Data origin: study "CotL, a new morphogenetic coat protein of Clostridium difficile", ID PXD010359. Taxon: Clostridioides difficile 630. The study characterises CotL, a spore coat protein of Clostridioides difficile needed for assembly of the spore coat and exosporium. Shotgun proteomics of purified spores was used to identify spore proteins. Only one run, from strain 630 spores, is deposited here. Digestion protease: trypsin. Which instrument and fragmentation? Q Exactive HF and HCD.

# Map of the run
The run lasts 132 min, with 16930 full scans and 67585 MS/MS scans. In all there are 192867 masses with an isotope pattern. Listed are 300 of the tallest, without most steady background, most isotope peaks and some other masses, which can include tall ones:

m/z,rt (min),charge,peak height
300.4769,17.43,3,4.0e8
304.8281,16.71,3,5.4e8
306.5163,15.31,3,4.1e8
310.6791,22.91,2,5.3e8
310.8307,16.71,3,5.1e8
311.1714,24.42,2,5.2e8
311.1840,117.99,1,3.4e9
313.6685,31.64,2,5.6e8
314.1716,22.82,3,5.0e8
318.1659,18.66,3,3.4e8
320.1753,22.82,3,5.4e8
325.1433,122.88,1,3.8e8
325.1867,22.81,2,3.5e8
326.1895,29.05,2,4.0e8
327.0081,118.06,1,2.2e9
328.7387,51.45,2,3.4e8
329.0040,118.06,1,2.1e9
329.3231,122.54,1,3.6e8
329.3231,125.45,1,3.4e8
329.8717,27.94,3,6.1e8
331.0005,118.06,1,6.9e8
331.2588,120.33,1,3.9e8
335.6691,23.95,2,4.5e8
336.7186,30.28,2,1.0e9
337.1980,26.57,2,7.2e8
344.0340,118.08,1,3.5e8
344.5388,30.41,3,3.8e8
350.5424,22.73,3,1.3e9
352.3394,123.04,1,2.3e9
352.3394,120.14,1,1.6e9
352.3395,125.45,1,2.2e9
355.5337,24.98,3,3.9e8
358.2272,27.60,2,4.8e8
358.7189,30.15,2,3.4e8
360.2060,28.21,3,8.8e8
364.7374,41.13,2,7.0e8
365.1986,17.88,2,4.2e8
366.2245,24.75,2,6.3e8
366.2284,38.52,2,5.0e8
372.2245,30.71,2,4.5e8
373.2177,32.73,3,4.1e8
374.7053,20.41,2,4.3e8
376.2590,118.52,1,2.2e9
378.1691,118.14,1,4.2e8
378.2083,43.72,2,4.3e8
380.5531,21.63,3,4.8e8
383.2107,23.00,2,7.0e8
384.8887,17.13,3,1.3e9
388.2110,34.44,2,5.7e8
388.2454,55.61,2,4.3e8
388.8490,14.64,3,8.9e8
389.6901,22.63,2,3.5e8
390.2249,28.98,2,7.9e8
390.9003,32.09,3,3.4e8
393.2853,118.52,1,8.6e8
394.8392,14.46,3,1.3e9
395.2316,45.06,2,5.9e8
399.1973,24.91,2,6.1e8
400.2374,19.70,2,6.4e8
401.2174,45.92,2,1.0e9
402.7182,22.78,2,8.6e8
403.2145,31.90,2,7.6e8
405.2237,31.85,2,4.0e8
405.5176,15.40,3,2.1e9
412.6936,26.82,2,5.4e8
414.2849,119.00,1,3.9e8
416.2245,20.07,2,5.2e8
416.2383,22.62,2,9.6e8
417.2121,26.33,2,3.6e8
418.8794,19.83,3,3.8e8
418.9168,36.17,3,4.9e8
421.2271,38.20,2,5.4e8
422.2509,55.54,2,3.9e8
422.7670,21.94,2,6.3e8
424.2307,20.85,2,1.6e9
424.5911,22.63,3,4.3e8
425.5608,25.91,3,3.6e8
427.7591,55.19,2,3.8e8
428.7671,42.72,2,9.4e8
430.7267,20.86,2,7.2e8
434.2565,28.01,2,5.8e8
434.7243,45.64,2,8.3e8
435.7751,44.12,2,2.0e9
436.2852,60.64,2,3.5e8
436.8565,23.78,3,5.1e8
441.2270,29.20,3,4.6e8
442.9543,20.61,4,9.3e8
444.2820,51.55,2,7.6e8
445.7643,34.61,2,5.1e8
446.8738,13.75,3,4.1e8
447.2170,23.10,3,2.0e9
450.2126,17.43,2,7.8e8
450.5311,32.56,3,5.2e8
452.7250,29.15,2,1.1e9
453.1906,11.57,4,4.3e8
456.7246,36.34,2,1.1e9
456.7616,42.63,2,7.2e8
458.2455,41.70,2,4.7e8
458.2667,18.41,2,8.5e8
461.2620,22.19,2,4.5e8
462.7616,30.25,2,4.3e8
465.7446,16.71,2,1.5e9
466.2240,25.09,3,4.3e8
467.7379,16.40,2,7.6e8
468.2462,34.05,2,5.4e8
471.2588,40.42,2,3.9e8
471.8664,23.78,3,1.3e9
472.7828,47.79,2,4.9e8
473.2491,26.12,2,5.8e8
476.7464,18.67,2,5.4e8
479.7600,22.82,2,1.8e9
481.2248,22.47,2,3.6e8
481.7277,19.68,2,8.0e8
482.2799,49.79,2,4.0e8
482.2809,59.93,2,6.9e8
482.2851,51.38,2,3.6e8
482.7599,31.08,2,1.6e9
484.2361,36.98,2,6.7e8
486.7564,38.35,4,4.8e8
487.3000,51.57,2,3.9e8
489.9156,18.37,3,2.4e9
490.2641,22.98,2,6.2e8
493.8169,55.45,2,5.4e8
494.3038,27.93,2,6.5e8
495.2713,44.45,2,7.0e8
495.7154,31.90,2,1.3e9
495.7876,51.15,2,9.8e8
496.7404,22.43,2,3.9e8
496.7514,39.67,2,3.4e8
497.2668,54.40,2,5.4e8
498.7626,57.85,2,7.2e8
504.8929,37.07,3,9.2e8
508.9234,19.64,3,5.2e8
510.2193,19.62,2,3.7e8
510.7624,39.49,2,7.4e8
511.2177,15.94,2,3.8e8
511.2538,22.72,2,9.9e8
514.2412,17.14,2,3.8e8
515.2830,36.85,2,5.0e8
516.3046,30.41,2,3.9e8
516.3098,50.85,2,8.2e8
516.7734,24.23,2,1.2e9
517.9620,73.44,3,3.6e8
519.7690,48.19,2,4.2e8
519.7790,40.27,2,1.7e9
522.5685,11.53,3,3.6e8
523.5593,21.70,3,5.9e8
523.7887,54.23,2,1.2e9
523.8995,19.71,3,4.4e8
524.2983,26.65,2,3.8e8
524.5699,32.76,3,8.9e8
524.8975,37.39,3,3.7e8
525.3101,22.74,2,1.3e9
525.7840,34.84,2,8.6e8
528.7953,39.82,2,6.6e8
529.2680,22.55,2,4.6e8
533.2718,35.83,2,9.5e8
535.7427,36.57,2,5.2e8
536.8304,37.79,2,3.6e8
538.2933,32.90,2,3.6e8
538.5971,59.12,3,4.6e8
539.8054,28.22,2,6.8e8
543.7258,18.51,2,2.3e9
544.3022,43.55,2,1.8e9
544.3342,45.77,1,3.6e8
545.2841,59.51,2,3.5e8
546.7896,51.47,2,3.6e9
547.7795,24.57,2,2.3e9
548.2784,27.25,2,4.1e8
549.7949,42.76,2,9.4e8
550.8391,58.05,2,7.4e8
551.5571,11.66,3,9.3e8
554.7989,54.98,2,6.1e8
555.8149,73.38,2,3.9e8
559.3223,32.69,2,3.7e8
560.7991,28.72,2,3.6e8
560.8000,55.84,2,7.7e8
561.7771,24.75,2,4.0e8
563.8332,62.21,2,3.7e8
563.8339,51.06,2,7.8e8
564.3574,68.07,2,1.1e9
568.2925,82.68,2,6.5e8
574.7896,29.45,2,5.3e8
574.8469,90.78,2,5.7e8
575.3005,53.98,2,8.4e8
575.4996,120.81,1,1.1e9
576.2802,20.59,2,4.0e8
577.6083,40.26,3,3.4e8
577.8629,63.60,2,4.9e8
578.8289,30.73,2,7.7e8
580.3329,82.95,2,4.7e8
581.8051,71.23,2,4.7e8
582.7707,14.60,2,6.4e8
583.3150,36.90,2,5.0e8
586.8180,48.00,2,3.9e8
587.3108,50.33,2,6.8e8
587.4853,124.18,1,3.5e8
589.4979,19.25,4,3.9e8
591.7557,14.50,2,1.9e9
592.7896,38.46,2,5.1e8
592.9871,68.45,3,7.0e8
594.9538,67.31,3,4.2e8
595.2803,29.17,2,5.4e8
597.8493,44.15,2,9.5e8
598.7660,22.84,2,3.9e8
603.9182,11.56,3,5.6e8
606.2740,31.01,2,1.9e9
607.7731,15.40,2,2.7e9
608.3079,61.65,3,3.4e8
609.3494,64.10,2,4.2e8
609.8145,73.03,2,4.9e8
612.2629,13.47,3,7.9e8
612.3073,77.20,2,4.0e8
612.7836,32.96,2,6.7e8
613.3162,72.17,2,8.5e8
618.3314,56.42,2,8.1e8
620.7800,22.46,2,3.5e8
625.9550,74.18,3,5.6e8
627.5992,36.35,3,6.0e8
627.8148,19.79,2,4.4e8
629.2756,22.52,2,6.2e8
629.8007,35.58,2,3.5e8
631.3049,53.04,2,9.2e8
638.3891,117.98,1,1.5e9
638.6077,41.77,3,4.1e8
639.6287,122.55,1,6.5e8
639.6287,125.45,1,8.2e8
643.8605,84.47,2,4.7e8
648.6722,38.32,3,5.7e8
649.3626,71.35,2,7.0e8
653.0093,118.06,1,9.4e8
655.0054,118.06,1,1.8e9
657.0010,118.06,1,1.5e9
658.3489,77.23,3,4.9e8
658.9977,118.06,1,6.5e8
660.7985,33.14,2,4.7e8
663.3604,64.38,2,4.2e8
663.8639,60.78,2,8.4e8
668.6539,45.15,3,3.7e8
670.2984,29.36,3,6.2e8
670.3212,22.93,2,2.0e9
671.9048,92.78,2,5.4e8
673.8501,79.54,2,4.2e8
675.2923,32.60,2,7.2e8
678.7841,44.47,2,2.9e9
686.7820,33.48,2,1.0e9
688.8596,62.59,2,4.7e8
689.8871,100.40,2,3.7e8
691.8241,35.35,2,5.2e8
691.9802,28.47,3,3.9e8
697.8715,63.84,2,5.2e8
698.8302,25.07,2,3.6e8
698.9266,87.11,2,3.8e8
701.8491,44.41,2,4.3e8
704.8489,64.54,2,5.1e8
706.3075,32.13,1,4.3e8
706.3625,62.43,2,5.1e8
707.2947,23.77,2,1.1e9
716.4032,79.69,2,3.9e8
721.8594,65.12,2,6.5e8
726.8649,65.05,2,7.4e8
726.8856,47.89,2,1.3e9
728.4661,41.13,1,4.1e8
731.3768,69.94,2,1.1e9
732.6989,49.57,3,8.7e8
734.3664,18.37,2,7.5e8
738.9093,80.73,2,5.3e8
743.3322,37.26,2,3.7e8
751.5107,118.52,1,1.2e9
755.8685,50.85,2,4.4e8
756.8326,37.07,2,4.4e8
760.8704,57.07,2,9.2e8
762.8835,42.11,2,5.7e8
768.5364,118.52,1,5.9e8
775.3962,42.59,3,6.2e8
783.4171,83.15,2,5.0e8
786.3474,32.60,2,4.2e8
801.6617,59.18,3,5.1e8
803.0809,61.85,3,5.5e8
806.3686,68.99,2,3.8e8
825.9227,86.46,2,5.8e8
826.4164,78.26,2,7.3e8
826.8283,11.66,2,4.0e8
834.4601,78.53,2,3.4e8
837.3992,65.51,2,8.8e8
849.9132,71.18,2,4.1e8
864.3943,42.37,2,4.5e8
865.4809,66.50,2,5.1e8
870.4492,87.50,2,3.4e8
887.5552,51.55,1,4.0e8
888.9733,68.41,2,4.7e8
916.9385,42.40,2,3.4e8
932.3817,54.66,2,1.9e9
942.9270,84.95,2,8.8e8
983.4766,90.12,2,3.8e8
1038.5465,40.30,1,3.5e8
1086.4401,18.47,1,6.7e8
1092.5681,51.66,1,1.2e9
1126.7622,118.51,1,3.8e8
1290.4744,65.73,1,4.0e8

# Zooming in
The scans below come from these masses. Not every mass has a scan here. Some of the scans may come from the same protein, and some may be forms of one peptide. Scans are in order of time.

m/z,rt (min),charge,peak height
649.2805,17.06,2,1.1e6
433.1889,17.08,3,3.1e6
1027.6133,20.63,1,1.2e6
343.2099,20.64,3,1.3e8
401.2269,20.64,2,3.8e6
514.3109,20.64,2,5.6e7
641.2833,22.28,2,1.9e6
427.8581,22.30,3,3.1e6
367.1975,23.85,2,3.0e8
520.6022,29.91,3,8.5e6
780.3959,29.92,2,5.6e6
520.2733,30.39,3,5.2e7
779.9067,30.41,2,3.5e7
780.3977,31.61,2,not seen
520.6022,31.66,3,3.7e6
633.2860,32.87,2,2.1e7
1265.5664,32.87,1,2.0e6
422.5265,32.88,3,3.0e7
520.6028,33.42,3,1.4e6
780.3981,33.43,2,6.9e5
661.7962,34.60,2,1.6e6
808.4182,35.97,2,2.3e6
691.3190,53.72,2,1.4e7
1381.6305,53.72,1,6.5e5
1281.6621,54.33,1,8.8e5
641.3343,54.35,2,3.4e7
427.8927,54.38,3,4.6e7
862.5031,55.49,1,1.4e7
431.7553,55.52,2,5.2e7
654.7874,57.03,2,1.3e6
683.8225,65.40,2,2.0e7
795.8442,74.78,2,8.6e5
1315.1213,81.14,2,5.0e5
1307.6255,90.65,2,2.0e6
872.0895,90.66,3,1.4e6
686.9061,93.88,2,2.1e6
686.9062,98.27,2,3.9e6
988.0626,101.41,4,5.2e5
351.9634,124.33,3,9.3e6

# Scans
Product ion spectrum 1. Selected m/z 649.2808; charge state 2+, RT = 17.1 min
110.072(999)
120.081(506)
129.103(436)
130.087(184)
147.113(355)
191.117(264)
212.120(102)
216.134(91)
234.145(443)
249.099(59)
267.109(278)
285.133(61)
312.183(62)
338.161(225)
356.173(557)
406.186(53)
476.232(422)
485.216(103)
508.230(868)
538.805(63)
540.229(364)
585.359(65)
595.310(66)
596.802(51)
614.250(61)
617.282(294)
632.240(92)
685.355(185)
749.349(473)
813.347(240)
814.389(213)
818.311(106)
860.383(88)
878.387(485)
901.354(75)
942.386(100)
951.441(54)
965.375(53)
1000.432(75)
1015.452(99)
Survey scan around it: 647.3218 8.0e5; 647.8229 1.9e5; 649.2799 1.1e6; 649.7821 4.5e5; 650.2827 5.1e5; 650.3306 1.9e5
Likeliest peptide: AFHEGM[+15.9949]EM[+15.9949]VSK
Match confidence: 0.99
Labelled peaks: 110.07 is imm(H), 120.08 is imm(F), 129.10 is y1-H2O, 130.09 is y1-NH3, 147.11 is y1, 191.12 is a2, 216.13 is y2-H2O, 234.15 is y2, 249.10 is internal-HE-H2O, 267.11 is internal-HE, 285.13 is internal-FH, 338.16 is b3-H2O, 356.17 is b3, 485.22 is b4, 508.23 is y9-CH4SO^2, 540.23 is y9^2, 617.28 is p-CH4SO^2, 749.35 is y7-CH4SO, 813.35 is y7, 818.31 is b7, 878.39 is y8-CH4SO, 901.35 is b8-CH4SO, 942.39 is y8, 1015.45 is y9-CH4SO

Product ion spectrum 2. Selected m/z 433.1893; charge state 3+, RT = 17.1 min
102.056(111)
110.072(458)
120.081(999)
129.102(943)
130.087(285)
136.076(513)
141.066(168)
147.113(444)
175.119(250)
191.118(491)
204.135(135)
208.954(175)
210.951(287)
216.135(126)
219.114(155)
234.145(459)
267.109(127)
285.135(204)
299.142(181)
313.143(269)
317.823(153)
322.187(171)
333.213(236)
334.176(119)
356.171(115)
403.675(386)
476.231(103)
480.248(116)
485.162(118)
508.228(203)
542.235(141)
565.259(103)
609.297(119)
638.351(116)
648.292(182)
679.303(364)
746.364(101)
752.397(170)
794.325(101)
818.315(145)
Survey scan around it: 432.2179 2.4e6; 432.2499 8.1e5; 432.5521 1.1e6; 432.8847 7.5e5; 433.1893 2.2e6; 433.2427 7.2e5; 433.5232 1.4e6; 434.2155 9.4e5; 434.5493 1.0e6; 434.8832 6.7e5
The same neutral mass as scan 1, in a different charge state and at about the same time. The peaks in common include that scan's b3, b7, y1 and y2.
Likeliest peptide: AFHEGM[+15.9949]EM[+15.9949]VSK
Match confidence: 0.99
Labelled peaks: 102.06 is imm(E), 110.07 is imm(H), 120.08 is imm(F), 129.10 is y1-H2O, 130.09 is y1-NH3, 147.11 is y1, 191.12 is a2, 216.14 is y2-H2O, 219.11 is b2, 234.15 is y2, 267.11 is internal-HE, 285.14 is internal-FH, 333.21 is y3, 356.17 is b3, 480.25 is y4, 542.24 is b5, 609.30 is y5, 818.32 is b7

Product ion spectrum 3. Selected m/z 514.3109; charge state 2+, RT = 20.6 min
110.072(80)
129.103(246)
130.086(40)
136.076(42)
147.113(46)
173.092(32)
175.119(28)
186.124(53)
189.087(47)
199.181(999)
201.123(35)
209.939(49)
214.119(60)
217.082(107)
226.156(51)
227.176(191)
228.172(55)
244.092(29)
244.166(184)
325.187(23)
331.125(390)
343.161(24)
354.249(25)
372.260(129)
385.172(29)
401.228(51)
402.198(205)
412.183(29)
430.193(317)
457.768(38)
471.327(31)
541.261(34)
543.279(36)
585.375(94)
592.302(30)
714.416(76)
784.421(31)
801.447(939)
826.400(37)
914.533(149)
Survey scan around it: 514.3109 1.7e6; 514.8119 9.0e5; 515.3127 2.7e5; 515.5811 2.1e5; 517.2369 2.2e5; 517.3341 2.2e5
Likeliest peptide: IISENVKPK
Match confidence: 0.99
Labelled peaks: 129.10 is y1-H2O, 130.09 is y1-NH3, 147.11 is y1, 186.12 is internal-NV-CO, 189.09 is internal-SE-CO, 199.18 is a2, 201.12 is internal-IS, 214.12 is internal-NV, 217.08 is internal-SE, 226.16 is y2-H2O, 227.18 is b2, 228.17 is internal-VK, 244.09 is internal-EN, 244.17 is y2, 331.13 is internal-SEN, 343.16 is internal-ENV, 354.25 is y3-H2O, 372.26 is y3, 401.23 is y7^2, 430.19 is internal-SENV, 457.77 is y8^2, 471.33 is y4, 585.38 is y5, 714.42 is y6, 784.42 is y7-NH3, 801.45 is y7, 914.53 is y8

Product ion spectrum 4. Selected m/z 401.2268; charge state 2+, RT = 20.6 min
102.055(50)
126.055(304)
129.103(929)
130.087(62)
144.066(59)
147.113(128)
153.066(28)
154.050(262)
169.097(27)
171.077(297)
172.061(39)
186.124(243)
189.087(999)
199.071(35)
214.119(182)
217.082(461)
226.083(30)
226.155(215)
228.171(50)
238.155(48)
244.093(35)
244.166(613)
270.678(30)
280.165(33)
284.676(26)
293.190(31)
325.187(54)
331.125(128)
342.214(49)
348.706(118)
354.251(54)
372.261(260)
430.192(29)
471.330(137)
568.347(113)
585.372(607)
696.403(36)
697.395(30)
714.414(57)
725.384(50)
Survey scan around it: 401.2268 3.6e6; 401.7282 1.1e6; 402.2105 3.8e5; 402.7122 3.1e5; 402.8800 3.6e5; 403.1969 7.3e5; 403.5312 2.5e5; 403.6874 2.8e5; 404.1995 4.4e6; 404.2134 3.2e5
Relative to scan 3, the neutral mass is about 226.17 Da lighter. The two peak together, so the shorter may have broken off the longer in the ion source. Shared peaks include scan 3's y1, y2, y3, y4, y5 and y6.
Likeliest peptide: SENVKPK
Match confidence: 0.99
Labelled peaks: 102.06 is imm(E), 129.10 is y1-H2O, 130.09 is y1-NH3, 147.11 is y1, 186.12 is internal-NV-CO, 189.09 is a2, 199.07 is b2-H2O, 214.12 is internal-NV, 217.08 is b2, 226.08 is internal-EN-H2O, 226.16 is y2-H2O, 228.17 is internal-VK, 244.09 is internal-EN, 244.17 is y2, 284.68 is y5-NH3^2, 293.19 is y5^2, 331.13 is b3, 342.21 is internal-NVK, 348.71 is y6-H2O^2, 354.25 is y3-H2O, 372.26 is y3, 430.19 is b4, 471.33 is y4, 568.35 is y5-NH3, 585.37 is y5, 696.40 is y6-H2O, 714.41 is y6

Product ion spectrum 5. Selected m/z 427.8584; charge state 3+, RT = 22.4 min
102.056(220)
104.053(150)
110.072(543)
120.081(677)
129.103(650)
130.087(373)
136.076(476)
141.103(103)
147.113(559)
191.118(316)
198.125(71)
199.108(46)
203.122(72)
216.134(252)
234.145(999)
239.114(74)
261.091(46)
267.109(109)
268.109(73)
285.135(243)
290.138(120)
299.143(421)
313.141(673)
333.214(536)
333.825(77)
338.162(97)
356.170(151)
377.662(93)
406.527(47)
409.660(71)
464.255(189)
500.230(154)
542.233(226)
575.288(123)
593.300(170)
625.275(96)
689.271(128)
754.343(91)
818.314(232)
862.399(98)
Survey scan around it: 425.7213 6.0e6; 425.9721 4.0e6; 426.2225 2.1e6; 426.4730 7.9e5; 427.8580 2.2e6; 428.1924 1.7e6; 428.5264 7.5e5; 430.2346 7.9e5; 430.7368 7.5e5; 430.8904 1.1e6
Compared with scan 2, the neutral mass is about 15.99 Da lighter. Shared peaks include scan 2's b3, b5, b7, y1, y2 and y3. Shifted by that mass: scan 2's y4 to 464.26, y5 to 593.30.
Likeliest peptide: AFHEGM[+15.9949]EMVSK
Match confidence: 0.99
Labelled peaks: 102.06 is imm(E), 104.05 is imm(M), 110.07 is imm(H), 120.08 is imm(F), 129.10 is y1-H2O, 130.09 is y1-NH3, 147.11 is y1, 191.12 is a2, 216.13 is y2-H2O, 234.15 is y2, 239.11 is internal-HE-CO, 261.09 is internal-EM, 267.11 is internal-HE, 285.14 is internal-FH, 333.21 is y3, 338.16 is b3-H2O, 356.17 is b3, 406.53 is p-CH4SO^3, 409.66 is b7^2, 464.26 is y4, 542.23 is b5, 575.29 is y5-H2O, 593.30 is y5, 625.28 is b6-CH4SO, 689.27 is b6, 818.31 is b7, 862.40 is y8-CH4SO

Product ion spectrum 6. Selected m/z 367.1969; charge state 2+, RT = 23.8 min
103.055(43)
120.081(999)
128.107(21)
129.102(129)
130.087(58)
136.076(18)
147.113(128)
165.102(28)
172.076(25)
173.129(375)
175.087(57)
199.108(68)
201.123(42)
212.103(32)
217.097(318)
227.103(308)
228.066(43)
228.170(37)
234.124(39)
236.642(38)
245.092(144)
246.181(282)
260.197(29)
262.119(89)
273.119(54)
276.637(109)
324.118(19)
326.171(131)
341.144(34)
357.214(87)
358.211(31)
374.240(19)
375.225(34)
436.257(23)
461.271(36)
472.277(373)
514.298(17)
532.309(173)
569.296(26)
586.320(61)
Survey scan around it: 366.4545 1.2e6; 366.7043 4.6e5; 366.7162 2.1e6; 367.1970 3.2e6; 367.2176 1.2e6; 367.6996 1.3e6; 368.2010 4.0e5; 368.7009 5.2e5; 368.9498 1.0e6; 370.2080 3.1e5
Likeliest peptide: unidentified

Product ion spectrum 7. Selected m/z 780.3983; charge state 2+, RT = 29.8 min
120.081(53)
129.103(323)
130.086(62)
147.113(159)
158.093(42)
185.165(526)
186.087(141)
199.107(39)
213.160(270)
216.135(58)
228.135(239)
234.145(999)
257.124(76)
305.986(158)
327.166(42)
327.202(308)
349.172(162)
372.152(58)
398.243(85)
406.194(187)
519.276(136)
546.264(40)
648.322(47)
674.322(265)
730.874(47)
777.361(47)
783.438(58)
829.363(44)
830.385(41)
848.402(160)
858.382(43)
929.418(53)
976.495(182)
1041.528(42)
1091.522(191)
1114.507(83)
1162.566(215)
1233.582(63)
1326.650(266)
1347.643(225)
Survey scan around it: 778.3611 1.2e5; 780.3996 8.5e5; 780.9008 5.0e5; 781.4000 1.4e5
Likeliest peptide: VINAADKAEELGN[+0.9840]SK
Match confidence: 0.99
Labelled peaks: 129.10 is y1-H2O, 130.09 is y1-NH3, 147.11 is y1, 158.09 is internal-NA-CO, 185.17 is a2, 186.09 is internal-NA, 213.16 is b2, 216.14 is y2-H2O, 228.14 is internal-IN, 234.15 is y2, 257.12 is internal-NAA, 327.20 is b3, 349.17 is y3, 372.15 is internal-NAAD, 398.24 is b4, 406.19 is y4, 519.28 is y5, 546.26 is y10^2, 648.32 is y6, 674.32 is y13^2, 730.87 is y14^2, 777.36 is y7, 783.44 is b8, 830.39 is y8-H2O, 848.40 is y8, 976.50 is y9, 1041.53 is b10, 1091.52 is y10, 1162.57 is y11, 1233.58 is y12, 1326.65 is b13, 1347.64 is y13

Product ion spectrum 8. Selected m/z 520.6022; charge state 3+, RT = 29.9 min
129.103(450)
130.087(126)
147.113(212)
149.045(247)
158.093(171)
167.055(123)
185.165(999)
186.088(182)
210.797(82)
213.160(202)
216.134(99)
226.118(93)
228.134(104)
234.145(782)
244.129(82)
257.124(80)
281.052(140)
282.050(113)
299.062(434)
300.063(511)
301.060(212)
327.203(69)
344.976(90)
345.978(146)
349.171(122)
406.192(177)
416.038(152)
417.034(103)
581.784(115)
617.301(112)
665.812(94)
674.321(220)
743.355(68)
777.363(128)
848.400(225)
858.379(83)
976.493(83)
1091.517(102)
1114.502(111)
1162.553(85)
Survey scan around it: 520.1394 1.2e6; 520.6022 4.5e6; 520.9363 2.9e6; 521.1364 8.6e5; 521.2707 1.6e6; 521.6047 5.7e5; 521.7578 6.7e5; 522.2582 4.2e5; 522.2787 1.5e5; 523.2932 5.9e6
Same neutral mass as scan 7, in a different charge state and at about the same time. Shared peaks include scan 7's y3, y4, y7, y8, y9, y10, y11 and y13^2.
Likeliest peptide: VINAADKAEELGN[+0.9840]SK
Match confidence: 0.99
Labelled peaks: 129.10 is y1-H2O, 130.09 is y1-NH3, 147.11 is y1, 158.09 is internal-NA-CO, 185.17 is a2, 186.09 is internal-NA, 213.16 is b2, 216.13 is y2-H2O, 228.13 is internal-IN, 234.15 is y2, 244.13 is internal-DK, 257.12 is internal-NAA, 327.20 is b3, 349.17 is y3, 406.19 is y4, 581.78 is y11^2, 617.30 is y12^2, 665.81 is y13-NH3^2, 674.32 is y13^2, 777.36 is y7, 848.40 is y8, 976.49 is y9, 1091.52 is y10, 1162.55 is y11

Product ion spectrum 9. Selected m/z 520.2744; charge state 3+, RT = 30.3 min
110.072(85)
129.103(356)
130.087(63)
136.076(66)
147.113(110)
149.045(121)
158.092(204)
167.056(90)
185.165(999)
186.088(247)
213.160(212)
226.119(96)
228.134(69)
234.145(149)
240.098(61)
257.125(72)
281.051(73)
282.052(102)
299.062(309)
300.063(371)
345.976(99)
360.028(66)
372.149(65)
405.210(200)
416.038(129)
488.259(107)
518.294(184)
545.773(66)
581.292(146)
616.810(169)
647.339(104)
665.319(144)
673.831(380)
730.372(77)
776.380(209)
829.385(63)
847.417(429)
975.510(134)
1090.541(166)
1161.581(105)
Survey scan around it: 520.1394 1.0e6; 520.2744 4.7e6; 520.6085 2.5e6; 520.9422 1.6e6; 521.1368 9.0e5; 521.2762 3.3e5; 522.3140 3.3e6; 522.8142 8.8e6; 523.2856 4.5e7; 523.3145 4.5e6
Against scan 7, this peptide measures about 0.98 Da lighter. Shared peaks include that scan's b2, y1 and y2. Shifted by that mass: scan 7's y4 to 405.21, y5 to 518.29, y6 to 647.34, y7 to 776.38, y8 to 847.42.
Likeliest peptide: VINAADKAEELGNSK
Match confidence: 0.99
Labelled peaks: 129.10 is y1-H2O, 130.09 is y1-NH3, 147.11 is y1, 158.09 is internal-NA-CO, 185.17 is a2, 186.09 is internal-NA, 213.16 is b2, 228.13 is internal-IN, 234.15 is y2, 257.13 is internal-NAA, 372.15 is internal-NAAD, 405.21 is y4, 488.26 is y9^2, 518.29 is y5, 545.77 is y10^2, 581.29 is y11^2, 616.81 is y12^2, 647.34 is y6, 665.32 is y13-NH3^2, 673.83 is y13^2, 730.37 is y14^2, 776.38 is y7, 847.42 is y8, 975.51 is y9, 1090.54 is y10, 1161.58 is y11

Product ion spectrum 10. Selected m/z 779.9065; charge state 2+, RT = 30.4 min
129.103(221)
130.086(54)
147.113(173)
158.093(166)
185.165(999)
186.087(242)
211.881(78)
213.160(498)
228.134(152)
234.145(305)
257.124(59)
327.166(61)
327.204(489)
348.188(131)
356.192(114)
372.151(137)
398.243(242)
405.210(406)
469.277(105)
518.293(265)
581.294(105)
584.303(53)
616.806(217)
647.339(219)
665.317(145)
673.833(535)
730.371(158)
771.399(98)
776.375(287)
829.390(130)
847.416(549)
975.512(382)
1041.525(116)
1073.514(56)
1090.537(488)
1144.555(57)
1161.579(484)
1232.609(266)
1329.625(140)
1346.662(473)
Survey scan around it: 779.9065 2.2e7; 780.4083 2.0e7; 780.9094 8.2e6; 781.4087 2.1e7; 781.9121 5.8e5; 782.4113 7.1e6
Same neutral mass as scan 9, at another charge and at about the same time. Recurring here: that scan's y8, y9, y10, y11, y11^2, y12^2, y13^2 and y14^2.
Likeliest peptide: VINAADKAEELGNSK
Match confidence: 0.99
Labelled peaks: 129.10 is y1-H2O, 130.09 is y1-NH3, 147.11 is y1, 158.09 is internal-NA-CO, 185.17 is a2, 186.09 is internal-NA, 213.16 is b2, 228.13 is internal-IN, 234.15 is y2, 257.12 is internal-NAA, 327.20 is b3, 348.19 is y3, 372.15 is internal-NAAD, 398.24 is b4, 405.21 is y4, 469.28 is b5, 518.29 is y5, 581.29 is y11^2, 584.30 is b6, 616.81 is y12^2, 647.34 is y6, 665.32 is y13-NH3^2, 673.83 is y13^2, 730.37 is y14^2, 771.40 is p-NH3^2, 776.38 is y7, 847.42 is y8, 975.51 is y9, 1041.53 is b10, 1073.51 is y10-NH3, 1090.54 is y10, 1144.56 is y11-NH3, 1161.58 is y11, 1232.61 is y12, 1329.63 is y13-NH3, 1346.66 is y13

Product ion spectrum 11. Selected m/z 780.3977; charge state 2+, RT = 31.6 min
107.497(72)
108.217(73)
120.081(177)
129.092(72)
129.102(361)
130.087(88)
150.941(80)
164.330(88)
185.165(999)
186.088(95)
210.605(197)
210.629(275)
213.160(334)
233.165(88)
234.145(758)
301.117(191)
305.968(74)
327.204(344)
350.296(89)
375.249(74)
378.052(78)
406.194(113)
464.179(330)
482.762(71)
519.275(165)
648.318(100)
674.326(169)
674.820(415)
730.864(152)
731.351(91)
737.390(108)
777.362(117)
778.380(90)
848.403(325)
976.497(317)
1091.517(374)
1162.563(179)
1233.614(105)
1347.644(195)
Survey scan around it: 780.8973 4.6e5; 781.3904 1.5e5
Same precursor as scan 7, but 2 min later. Shared peaks include scan 7's y7, y8, y9, y10, y11, y13, y13^2 and y14^2.
Likeliest peptide: VINAADKAEELGN[+0.9840]SK
Match confidence: 0.99
Labelled peaks: 129.10 is y1-H2O, 130.09 is y1-NH3, 185.17 is a2, 186.09 is internal-NA, 213.16 is b2, 234.15 is y2, 327.20 is b3, 406.19 is y4, 519.28 is y5, 648.32 is y6, 674.33 is y13^2, 730.86 is y14^2, 777.36 is y7, 848.40 is y8, 976.50 is y9, 1091.52 is y10, 1162.56 is y11, 1233.61 is y12, 1347.64 is y13

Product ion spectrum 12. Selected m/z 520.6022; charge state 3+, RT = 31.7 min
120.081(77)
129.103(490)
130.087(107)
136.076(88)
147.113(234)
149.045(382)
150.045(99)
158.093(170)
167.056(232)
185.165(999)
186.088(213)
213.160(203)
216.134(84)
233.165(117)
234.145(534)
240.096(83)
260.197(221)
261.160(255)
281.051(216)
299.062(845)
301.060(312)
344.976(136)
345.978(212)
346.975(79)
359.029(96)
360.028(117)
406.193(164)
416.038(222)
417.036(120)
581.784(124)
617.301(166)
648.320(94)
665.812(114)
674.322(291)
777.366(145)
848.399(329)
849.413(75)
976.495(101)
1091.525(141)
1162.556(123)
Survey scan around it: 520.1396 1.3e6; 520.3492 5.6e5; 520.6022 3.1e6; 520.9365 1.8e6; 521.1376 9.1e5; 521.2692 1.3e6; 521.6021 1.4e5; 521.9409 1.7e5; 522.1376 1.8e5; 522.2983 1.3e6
Same precursor as scan 8, but 2 min later. Shared peaks include that scan's y7, y8, y9, y10, y11, y11^2, y12^2 and y13^2.
Likeliest peptide: VINAADKAEELGN[+0.9840]SK
Match confidence: 0.99
Labelled peaks: 129.10 is y1-H2O, 130.09 is y1-NH3, 147.11 is y1, 158.09 is internal-NA-CO, 185.17 is a2, 186.09 is internal-NA, 213.16 is b2, 216.13 is y2-H2O, 234.15 is y2, 406.19 is y4, 581.78 is y11^2, 617.30 is y12^2, 648.32 is y6, 665.81 is y13-NH3^2, 674.32 is y13^2, 777.37 is y7, 848.40 is y8, 976.50 is y9, 1091.53 is y10, 1162.56 is y11

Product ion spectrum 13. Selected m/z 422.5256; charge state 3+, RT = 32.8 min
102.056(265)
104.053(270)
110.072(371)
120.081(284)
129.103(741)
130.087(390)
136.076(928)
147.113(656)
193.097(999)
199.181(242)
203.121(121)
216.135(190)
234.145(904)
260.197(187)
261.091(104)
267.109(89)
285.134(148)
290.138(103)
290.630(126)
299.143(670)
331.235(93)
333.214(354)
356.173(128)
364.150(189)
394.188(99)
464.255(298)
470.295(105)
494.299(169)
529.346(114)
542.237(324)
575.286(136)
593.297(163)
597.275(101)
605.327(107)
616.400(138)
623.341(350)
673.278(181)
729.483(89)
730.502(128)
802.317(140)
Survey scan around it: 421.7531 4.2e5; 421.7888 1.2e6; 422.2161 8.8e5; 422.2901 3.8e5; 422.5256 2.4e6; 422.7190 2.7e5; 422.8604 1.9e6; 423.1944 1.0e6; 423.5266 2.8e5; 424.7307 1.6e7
Against scan 5, this peptide measures about 16.00 Da lighter. The peaks in common include scan 5's b3, b5, y1, y2, y3, y4 and y5. Moved by the same mass: scan 5's b6 to 673.28, b7 to 802.32.
Likeliest peptide: AFHEGMEMVSK
Match confidence: 0.99
Labelled peaks: 102.06 is imm(E), 104.05 is imm(M), 110.07 is imm(H), 120.08 is imm(F), 129.10 is y1-H2O, 130.09 is y1-NH3, 147.11 is y1, 216.14 is y2-H2O, 234.15 is y2, 261.09 is internal-ME, 267.11 is internal-HE, 285.13 is internal-FH, 333.21 is y3, 356.17 is b3, 464.26 is y4, 542.24 is b5, 575.29 is y5-H2O, 593.30 is y5, 673.28 is b6, 802.32 is b7

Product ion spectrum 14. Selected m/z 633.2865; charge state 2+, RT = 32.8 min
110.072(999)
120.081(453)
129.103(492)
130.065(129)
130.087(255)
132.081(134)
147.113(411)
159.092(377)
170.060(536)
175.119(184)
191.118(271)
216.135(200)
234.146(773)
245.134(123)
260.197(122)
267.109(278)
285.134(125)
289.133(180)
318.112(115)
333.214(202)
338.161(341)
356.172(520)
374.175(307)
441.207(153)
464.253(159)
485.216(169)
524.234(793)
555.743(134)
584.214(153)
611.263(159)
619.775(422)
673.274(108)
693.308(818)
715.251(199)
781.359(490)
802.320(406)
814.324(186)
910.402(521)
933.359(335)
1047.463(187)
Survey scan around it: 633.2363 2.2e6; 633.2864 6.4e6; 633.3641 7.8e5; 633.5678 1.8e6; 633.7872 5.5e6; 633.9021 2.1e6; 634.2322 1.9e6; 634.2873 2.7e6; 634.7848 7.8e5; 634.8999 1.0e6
The same neutral mass as scan 13, at another charge and at about the same time. Recurring here: scan 13's b3, b6, b7, y1, y2, y3 and y4.
Likeliest peptide: AFHEGMEMVSK
Match confidence: 0.99
Labelled peaks: 110.07 is imm(H), 120.08 is imm(F), 129.10 is y1-H2O, 130.09 is y1-NH3, 147.11 is y1, 191.12 is a2, 216.14 is y2-H2O, 234.15 is y2, 267.11 is internal-HE, 285.13 is internal-FH, 318.11 is internal-EGM, 333.21 is y3, 338.16 is b3-H2O, 356.17 is b3, 464.25 is y4, 485.22 is b4, 524.23 is y9^2, 673.27 is b6, 781.36 is y7, 802.32 is b7, 910.40 is y8, 933.36 is b8, 1047.46 is y9

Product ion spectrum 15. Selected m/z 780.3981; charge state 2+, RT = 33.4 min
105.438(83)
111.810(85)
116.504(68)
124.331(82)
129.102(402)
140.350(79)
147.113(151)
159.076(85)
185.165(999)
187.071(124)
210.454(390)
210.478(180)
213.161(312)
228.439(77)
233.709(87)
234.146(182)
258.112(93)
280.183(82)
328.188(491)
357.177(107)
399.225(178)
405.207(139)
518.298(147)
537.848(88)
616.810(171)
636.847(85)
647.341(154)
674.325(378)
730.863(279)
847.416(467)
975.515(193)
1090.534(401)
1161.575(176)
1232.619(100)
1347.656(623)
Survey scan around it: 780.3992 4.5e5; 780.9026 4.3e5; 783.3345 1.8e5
Same precursor as scan 7, but 4 min later. A modification may sit on another residue here, which would move the fragments between the two sites. Recurring here: scan 7's b2, y1, y2, y13, y13^2 and y14^2.
Likeliest peptide: VIN[+0.9840]AADKAEELGNSK
Match confidence: 0.99
Labelled peaks: 129.10 is y1-H2O, 147.11 is y1, 159.08 is internal-N[+0.9840]A-CO, 185.17 is a2, 187.07 is internal-N[+0.9840]A, 213.16 is b2, 234.15 is y2, 258.11 is internal-N[+0.9840]AA, 328.19 is b3, 399.23 is b4, 405.21 is y4, 518.30 is y5, 616.81 is y12^2, 647.34 is y6, 674.33 is y13^2, 730.86 is y14^2, 847.42 is y8, 975.52 is y9, 1090.53 is y10, 1161.58 is y11, 1232.62 is y12, 1347.66 is y13

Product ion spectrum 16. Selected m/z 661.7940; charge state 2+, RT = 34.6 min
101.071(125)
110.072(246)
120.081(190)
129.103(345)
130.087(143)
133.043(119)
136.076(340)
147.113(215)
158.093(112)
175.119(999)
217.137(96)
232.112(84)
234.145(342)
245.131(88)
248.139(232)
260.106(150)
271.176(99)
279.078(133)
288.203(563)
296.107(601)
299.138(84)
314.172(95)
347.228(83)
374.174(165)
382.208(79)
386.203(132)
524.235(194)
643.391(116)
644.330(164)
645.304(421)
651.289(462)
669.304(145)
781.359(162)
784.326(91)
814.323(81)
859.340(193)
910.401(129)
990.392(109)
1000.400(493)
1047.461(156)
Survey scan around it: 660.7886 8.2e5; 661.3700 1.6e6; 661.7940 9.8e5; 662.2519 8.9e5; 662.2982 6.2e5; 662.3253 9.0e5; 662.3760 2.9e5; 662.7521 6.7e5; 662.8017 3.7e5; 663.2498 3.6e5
Against scan 14, this peptide measures about 57.01 Da heavier. The peaks in common include that scan's y1, y2, y7, y8, y9 and y9^2. Moved by the same mass: scan 14's b7 to 859.34.
Likeliest peptide: [+57.0215]-AFHEGMEMVSK
Match confidence: 0.55
Labelled peaks: 101.07 is a1, 110.07 is imm(H), 120.08 is imm(F), 129.10 is y1-H2O, 130.09 is y1-NH3, 147.11 is y1, 234.15 is y2, 248.14 is a2, 524.24 is y9^2, 781.36 is y7, 859.34 is b7, 910.40 is y8, 1047.46 is y9

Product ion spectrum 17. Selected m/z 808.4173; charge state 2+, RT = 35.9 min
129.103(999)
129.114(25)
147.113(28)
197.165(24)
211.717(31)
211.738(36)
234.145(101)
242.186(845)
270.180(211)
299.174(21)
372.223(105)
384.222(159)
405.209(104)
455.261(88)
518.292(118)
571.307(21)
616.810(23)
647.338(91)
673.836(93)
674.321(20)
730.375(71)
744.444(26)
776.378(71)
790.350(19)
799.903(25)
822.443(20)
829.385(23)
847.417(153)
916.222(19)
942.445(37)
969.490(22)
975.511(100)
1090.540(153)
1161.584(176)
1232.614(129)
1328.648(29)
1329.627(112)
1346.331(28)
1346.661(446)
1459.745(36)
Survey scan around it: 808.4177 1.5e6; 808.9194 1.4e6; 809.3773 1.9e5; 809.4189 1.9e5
Compared with scan 9, the neutral mass is about 57.02 Da heavier. The peaks in common include scan 9's y7, y8, y9, y10, y11, y12^2, y13^2 and y14^2. Moved by the same mass: scan 9's b2 to 270.18.
Likeliest peptide: [+57.0215]-VINAADKAEELGNSK
Match confidence: 0.70
Labelled peaks: 129.10 is a1, 147.11 is y1, 234.15 is y2, 242.19 is a2, 270.18 is b2, 299.17 is internal-INA, 384.22 is b3, 405.21 is y4, 455.26 is b4, 518.29 is y5, 616.81 is y12^2, 647.34 is y6, 673.84 is y13^2, 730.38 is y14^2, 776.38 is y7, 799.90 is p-NH3^2, 822.44 is b8-H2O, 847.42 is y8, 969.49 is b9, 975.51 is y9, 1090.54 is y10, 1161.58 is y11, 1232.61 is y12, 1328.65 is y13-H2O, 1329.63 is y13-NH3, 1346.66 is y13, 1459.75 is y14

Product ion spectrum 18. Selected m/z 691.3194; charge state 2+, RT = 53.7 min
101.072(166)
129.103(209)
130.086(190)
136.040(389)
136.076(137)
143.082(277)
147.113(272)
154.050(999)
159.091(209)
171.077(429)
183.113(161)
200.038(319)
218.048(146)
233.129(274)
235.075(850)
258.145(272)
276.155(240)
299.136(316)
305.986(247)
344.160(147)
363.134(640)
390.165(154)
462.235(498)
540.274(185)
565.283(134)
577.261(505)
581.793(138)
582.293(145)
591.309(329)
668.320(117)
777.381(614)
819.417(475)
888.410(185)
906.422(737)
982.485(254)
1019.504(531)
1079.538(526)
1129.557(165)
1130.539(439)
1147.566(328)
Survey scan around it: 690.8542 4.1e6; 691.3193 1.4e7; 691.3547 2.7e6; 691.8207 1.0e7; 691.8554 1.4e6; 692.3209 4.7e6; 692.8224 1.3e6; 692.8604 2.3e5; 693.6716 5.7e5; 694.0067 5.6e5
Likeliest peptide: SM[+15.9949]QLESIDWEK
Match confidence: 0.99
Labelled peaks: 101.07 is imm(Q), 129.10 is y1-H2O, 130.09 is y1-NH3, 147.11 is y1, 159.09 is imm(W), 171.08 is b2-CH4SO, 235.08 is b2, 258.15 is y2-H2O, 276.16 is y2, 299.14 is b3-CH4SO, 363.13 is b3, 462.24 is y3, 565.28 is y9-H2O^2, 577.26 is y4, 777.38 is y6, 888.41 is y7-H2O, 906.42 is y7, 1019.50 is y8, 1129.56 is y9-H2O, 1130.54 is y9-NH3, 1147.57 is y9
Another precursor seems to contribute: ISTPYEVSEISR [z=2] - 591.31 is y5, 819.42 is y7, 982.49 is y8, 1079.54 is y9

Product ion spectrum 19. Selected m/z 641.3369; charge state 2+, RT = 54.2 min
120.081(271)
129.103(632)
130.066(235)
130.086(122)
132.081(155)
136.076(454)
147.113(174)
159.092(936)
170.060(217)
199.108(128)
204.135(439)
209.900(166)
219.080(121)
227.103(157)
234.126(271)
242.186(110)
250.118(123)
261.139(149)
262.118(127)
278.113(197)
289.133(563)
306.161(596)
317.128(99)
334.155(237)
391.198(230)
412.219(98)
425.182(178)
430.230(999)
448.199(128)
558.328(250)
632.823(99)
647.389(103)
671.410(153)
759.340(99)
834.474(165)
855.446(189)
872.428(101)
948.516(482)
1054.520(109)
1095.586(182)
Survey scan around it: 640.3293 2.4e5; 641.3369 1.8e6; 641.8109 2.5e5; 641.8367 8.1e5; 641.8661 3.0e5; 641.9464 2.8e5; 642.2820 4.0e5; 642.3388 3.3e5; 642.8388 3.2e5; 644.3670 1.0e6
Likeliest peptide: WFNYLKPEGK
Match confidence: 0.99
Labelled peaks: 120.08 is imm(F), 129.10 is y1-H2O, 130.09 is y1-NH3, 136.08 is imm(Y), 147.11 is y1, 159.09 is imm(W), 199.11 is internal-PE-CO, 204.14 is y2, 227.10 is internal-PE, 234.13 is internal-FN-CO, 242.19 is internal-LK, 250.12 is internal-NY-CO, 262.12 is internal-FN, 278.11 is internal-NY, 306.16 is a2, 334.16 is b2, 391.20 is internal-NYL, 412.22 is y4-H2O, 425.18 is internal-FNY, 430.23 is y4, 448.20 is b3, 558.33 is y5, 632.82 is p-NH3^2, 671.41 is y6, 834.47 is y7, 948.52 is y8, 1095.59 is y9

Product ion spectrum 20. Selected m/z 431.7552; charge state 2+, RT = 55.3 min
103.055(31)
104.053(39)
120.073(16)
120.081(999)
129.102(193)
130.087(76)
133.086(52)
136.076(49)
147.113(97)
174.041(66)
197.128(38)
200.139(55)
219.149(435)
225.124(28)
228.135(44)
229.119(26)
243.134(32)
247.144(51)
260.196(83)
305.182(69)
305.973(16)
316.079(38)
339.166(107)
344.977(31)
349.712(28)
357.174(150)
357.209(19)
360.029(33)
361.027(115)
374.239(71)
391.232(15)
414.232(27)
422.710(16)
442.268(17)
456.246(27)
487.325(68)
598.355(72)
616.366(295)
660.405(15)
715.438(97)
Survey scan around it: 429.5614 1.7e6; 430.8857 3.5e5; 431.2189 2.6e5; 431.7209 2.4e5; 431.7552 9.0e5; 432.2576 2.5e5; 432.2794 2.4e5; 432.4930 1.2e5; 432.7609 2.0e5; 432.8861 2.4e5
Likeliest peptide: FVELNIK
Match confidence: 0.99
Labelled peaks: 120.08 is imm(F), 129.10 is y1-H2O, 130.09 is y1-NH3, 147.11 is y1, 200.14 is internal-LN-CO, 219.15 is a2, 225.12 is internal-EL-H2O, 228.14 is internal-LN, 229.12 is internal-VE, 243.13 is internal-EL, 247.14 is b2, 260.20 is y2, 339.17 is internal-ELN-H2O, 349.71 is y6-NH3^2, 357.17 is internal-ELN, 357.21 is y3-NH3, 374.24 is y3, 456.25 is internal-VELN, 487.33 is y4, 598.36 is y5-H2O, 616.37 is y5, 715.44 is y6

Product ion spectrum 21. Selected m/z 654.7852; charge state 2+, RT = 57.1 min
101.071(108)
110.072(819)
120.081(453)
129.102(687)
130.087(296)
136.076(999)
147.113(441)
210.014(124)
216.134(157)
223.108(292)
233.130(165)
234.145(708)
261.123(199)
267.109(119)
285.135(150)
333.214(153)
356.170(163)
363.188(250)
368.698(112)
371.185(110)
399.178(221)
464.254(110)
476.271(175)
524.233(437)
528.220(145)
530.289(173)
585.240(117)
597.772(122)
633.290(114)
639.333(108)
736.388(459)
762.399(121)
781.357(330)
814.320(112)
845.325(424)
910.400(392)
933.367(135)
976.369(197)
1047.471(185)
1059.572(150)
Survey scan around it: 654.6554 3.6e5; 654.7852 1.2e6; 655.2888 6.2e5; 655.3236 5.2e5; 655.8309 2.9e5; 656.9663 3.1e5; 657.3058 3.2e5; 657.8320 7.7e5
Against scan 14, this peptide measures about 43.00 Da heavier. Shared peaks include that scan's y1, y2, y3, y4, y7, y8, y9 and y9^2. Shifted by that mass: that scan's b3 to 399.18, b4 to 528.22, b7 to 845.33, b8 to 976.37.
Likeliest peptide: [+43.0058]-AFHEGMEMVSK
Match confidence: 0.85
Labelled peaks: 110.07 is imm(H), 120.08 is imm(F), 129.10 is y1-H2O, 130.09 is y1-NH3, 147.11 is y1, 216.13 is y2-H2O, 234.15 is y2, 267.11 is internal-HE, 285.14 is internal-FH, 333.21 is y3, 371.19 is a3, 399.18 is b3, 464.25 is y4, 524.23 is y9^2, 528.22 is b4, 585.24 is b5, 597.77 is y10^2, 781.36 is y7, 845.33 is b7, 910.40 is y8, 976.37 is b8, 1047.47 is y9

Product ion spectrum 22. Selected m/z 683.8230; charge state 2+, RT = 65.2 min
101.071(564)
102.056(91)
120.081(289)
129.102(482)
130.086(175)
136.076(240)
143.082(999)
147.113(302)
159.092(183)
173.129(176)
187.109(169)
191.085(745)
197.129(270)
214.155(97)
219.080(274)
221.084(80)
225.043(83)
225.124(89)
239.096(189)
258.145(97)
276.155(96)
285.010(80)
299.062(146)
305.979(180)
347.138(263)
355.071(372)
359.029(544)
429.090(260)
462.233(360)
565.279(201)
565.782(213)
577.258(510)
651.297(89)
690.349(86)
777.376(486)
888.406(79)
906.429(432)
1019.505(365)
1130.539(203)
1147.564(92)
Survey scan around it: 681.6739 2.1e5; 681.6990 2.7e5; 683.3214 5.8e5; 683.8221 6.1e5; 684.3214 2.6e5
Likeliest peptide: SMQLESIDWEK at M+1
Match confidence: 0.99
Labelled peaks: 101.07 is imm(Q), 102.06 is imm(E), 129.10 is y1-H2O, 130.09 is y1-NH3, 147.11 is y1, 159.09 is imm(W), 191.09 is a2, 219.08 is b2, 258.15 is y2-H2O, 276.16 is y2, 347.14 is b3, 462.23 is y3, 565.28 is y9-H2O^2, 565.78 is y9-H2O^2 isotope, 577.26 is y4, 690.35 is y5, 777.38 is y6, 888.41 is y7-H2O, 906.43 is y7, 1019.51 is y8, 1130.54 is y9-NH3, 1147.56 is y9

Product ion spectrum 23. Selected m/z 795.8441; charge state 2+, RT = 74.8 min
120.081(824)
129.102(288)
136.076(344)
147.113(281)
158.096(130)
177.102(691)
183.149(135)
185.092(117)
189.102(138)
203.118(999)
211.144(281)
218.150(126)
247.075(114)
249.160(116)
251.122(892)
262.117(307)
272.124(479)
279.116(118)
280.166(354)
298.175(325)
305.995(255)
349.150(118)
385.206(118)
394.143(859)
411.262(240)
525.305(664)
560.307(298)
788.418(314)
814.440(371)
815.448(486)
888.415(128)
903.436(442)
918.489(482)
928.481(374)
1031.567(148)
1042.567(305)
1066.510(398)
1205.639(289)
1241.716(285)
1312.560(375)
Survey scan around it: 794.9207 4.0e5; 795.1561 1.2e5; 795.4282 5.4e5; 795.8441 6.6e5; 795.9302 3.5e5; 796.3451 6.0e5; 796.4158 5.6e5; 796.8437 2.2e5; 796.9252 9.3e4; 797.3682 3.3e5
Likeliest peptide: FMDMYDLDAQVDK
Match confidence: 0.75
Labelled peaks: 120.08 is imm(F), 129.10 is y1-H2O, 136.08 is imm(Y), 147.11 is y1, 251.12 is a2, 279.12 is b2, 394.14 is b3, 560.31 is y5, 788.42 is y7, 903.44 is y8, 1066.51 is y9, 1312.56 is y11

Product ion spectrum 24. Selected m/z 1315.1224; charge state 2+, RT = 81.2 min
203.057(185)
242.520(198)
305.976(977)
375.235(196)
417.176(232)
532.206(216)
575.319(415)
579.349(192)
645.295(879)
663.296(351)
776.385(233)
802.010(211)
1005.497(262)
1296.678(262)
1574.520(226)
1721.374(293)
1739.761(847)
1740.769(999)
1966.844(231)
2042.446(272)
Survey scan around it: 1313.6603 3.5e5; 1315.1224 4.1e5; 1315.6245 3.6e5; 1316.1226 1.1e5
Likeliest peptide: IDSM[+15.9949]TVLIGGAEYQESDIDAELSR at M+1
Match confidence: 0.90
Labelled peaks: 375.24 is y3, 575.32 is y5, 645.30 is b6-H2O, 663.30 is b6, 776.39 is b7, 1005.50 is y9, 1739.76 is y16, 1740.77 is y16 isotope

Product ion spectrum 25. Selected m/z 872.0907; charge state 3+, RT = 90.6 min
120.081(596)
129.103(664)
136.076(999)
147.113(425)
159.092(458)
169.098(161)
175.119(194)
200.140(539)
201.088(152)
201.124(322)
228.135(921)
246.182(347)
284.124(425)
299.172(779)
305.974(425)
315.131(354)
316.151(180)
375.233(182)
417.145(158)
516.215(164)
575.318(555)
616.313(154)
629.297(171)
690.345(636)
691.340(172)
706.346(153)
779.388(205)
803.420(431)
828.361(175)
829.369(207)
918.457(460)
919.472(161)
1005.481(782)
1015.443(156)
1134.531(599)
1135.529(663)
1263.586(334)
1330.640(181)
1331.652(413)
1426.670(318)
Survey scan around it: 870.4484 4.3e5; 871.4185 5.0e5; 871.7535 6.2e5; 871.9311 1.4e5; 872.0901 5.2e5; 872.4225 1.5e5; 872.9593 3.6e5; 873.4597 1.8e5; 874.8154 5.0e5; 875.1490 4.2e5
Likeliest peptide: IDSMTVLIGGAEYQESDIDAELSR at M+2
Match confidence: 0.85
Labelled peaks: 136.08 is imm(Y), 175.12 is y1, 201.12 is a2, 228.14 is internal-IGG, 299.17 is internal-IGGA, 315.13 is internal-GGAE, 316.15 is b3, 375.23 is y3, 575.32 is y5, 629.30 is b6-H2O, 690.35 is y6, 803.42 is y7, 918.46 is y8, 1005.48 is y9, 1134.53 is y10, 1135.53 is y10 isotope

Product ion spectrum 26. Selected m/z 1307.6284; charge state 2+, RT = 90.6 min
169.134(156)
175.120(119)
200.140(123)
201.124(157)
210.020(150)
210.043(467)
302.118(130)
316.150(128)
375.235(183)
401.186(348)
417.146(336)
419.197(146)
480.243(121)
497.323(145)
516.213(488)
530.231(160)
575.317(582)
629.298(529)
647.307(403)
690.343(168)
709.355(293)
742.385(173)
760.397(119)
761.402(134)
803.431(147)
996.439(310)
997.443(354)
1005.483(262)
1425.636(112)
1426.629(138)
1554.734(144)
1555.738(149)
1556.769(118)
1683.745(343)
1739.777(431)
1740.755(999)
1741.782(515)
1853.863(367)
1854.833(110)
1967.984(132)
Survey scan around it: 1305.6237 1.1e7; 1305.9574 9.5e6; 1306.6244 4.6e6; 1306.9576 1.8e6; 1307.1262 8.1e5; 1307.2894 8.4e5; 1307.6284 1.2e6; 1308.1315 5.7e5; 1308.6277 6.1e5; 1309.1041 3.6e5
Likeliest peptide: IDSMTVLIGGAEYQ[+0.9840]ESDIDAELSR at M+1
Match confidence: 0.65
Close rivals: IDSMTVLIGGAEYQESDIDAELSR at M+2 (confidence 0.25)
The 1 Da shift has two readings: isotope or deamidation.
Labelled peaks under the best match: 175.12 is y1, 201.12 is a2, 316.15 is b3, 375.24 is y3, 419.20 is internal-SMTV, 530.23 is b5-H2O, 575.32 is y5, 629.30 is b6-H2O, 647.31 is b6, 690.34 is y6, 742.39 is b7-H2O, 760.40 is b7, 761.40 is b7 isotope, 803.43 is y7, 1005.48 is y9, 1426.63 is y12, 1683.75 is y15, 1740.76 is y16, 1853.86 is y17

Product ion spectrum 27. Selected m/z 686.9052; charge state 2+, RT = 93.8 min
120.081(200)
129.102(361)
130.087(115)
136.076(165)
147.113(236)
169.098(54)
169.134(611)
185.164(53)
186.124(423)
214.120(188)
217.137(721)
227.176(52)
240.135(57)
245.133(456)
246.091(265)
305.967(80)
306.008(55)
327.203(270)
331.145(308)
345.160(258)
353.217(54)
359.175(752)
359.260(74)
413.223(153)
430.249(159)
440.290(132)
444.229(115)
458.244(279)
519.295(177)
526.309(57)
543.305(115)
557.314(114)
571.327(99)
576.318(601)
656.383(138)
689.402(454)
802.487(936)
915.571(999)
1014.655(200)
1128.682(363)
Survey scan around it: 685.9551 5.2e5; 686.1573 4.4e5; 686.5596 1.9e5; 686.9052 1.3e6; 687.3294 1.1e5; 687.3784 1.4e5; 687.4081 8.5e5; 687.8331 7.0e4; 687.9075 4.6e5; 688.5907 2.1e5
Likeliest peptide: IMNVILLGC[+57.0215]LVK
Match confidence: 0.99
Labelled peaks: 129.10 is y1-H2O, 130.09 is y1-NH3, 147.11 is y1, 186.12 is internal-NV-CO, 214.12 is internal-NV, 217.14 is a2, 227.18 is internal-IL, 245.13 is b2, 246.09 is internal-MN, 327.20 is internal-NVI, 331.15 is internal-LGC[+57.0215], 345.16 is internal-MNV, 359.18 is b3, 430.25 is a4, 440.29 is internal-NVIL, 444.23 is internal-LLGC[+57.0215], 458.24 is b4, 519.30 is y4, 571.33 is b5, 576.32 is y5, 689.40 is y6, 802.49 is y7, 915.57 is y8, 1128.68 is y10

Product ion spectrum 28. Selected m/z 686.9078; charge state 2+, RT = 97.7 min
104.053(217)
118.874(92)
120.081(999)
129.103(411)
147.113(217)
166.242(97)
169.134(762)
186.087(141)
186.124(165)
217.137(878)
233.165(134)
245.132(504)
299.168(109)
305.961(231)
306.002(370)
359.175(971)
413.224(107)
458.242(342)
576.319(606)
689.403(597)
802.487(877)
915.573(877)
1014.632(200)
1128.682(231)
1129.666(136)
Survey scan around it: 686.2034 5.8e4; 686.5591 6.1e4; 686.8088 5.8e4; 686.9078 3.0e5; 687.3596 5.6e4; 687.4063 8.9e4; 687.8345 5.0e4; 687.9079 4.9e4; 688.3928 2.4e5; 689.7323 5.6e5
The same precursor as scan 27, but 4 min later. The peaks in common include scan 27's b3, b4, y1, y5, y6, y7, y8 and y10.
Likeliest peptide: IMNVILLGC[+57.0215]LVK
Match confidence: 0.99
Labelled peaks: 104.05 is imm(M), 129.10 is y1-H2O, 147.11 is y1, 217.14 is a2, 245.13 is b2, 359.18 is b3, 458.24 is b4, 576.32 is y5, 689.40 is y6, 802.49 is y7, 915.57 is y8, 1014.63 is y9, 1128.68 is y10

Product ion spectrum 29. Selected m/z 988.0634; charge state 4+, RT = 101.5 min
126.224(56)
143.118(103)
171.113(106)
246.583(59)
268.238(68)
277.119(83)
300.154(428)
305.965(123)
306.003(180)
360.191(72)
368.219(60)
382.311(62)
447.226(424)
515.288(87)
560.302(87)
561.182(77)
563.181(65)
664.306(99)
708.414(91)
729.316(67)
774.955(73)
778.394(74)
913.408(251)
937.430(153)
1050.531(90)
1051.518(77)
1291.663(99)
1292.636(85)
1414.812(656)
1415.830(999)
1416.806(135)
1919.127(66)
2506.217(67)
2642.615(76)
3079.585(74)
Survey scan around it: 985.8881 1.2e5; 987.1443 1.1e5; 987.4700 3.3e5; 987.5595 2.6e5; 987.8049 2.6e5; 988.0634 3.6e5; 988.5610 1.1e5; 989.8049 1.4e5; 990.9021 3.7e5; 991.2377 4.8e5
Likeliest peptide: not identified

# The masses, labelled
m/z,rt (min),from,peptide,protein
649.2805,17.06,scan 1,AFHEGM[+15.9949]EM[+15.9949]VSK,iorB
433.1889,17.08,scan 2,AFHEGM[+15.9949]EM[+15.9949]VSK,iorB
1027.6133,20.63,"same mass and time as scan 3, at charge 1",IISENVKPK,iorB
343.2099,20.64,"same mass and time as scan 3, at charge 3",IISENVKPK,iorB
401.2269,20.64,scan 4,SENVKPK,iorB
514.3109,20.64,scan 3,IISENVKPK,iorB
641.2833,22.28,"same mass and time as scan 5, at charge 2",AFHEGM[+15.9949]EMVSK,iorB
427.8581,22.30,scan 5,AFHEGM[+15.9949]EMVSK,iorB
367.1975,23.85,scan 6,unknown,-
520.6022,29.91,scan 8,VINAADKAEELGN[+0.9840]SK,iorB
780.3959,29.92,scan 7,VINAADKAEELGN[+0.9840]SK,iorB
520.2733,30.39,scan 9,VINAADKAEELGNSK,iorB
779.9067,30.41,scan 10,VINAADKAEELGNSK,iorB
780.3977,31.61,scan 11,VINAADKAEELGN[+0.9840]SK,iorB
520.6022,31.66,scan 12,VINAADKAEELGN[+0.9840]SK,iorB
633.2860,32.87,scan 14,AFHEGMEMVSK,iorB
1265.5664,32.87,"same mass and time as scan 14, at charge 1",AFHEGMEMVSK,iorB
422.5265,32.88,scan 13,AFHEGMEMVSK,iorB
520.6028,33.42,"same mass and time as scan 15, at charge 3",VIN[+0.9840]AADKAEELGNSK,iorB
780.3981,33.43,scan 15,VIN[+0.9840]AADKAEELGNSK,iorB
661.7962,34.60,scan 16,[+57.0215]-AFHEGMEMVSK (uncertain),"iorB, if the peptide is right"
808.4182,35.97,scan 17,[+57.0215]-VINAADKAEELGNSK (uncertain),"iorB, if the peptide is right"
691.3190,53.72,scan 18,SM[+15.9949]QLESIDWEK,iorB
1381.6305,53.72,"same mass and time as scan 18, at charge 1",SM[+15.9949]QLESIDWEK,iorB
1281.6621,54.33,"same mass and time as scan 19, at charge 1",WFNYLKPEGK,iorB
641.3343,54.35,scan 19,WFNYLKPEGK,iorB
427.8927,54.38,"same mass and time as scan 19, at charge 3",WFNYLKPEGK,iorB
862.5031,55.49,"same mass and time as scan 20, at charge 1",FVELNIK,iorB
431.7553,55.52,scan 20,FVELNIK,iorB
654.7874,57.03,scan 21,[+43.0058]-AFHEGMEMVSK,iorB
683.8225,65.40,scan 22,SMQLESIDWEK at M+1,iorB
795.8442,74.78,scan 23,FMDMYDLDAQVDK (uncertain),-
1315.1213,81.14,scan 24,IDSM[+15.9949]TVLIGGAEYQESDIDAELSR at M+1,iorB
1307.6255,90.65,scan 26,IDSMTVLIGGAEYQ[+0.9840]ESDIDAELSR at M+1 (uncertain),iorB
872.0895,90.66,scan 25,IDSMTVLIGGAEYQESDIDAELSR at M+2,iorB
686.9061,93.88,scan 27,IMNVILLGC[+57.0215]LVK,iorB
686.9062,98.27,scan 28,IMNVILLGC[+57.0215]LVK,iorB
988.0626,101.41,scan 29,unknown,-
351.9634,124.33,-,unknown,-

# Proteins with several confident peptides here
- Scans 1, 2, 3, 4, 5, 7, 8, 9, 10, 11, 12, 13, 14, 15, 18, 19, 20, 21, 22, 24, 25, 26, 27 and 28: 9 peptides of Indole pyruvate ferredoxin/flavodoxin oxidoreductase (iorB, Q181W6). These scans cover residues 82-91, 99-122 and 127-191 of its 191 residues. Scans 16 and 17 may belong here too.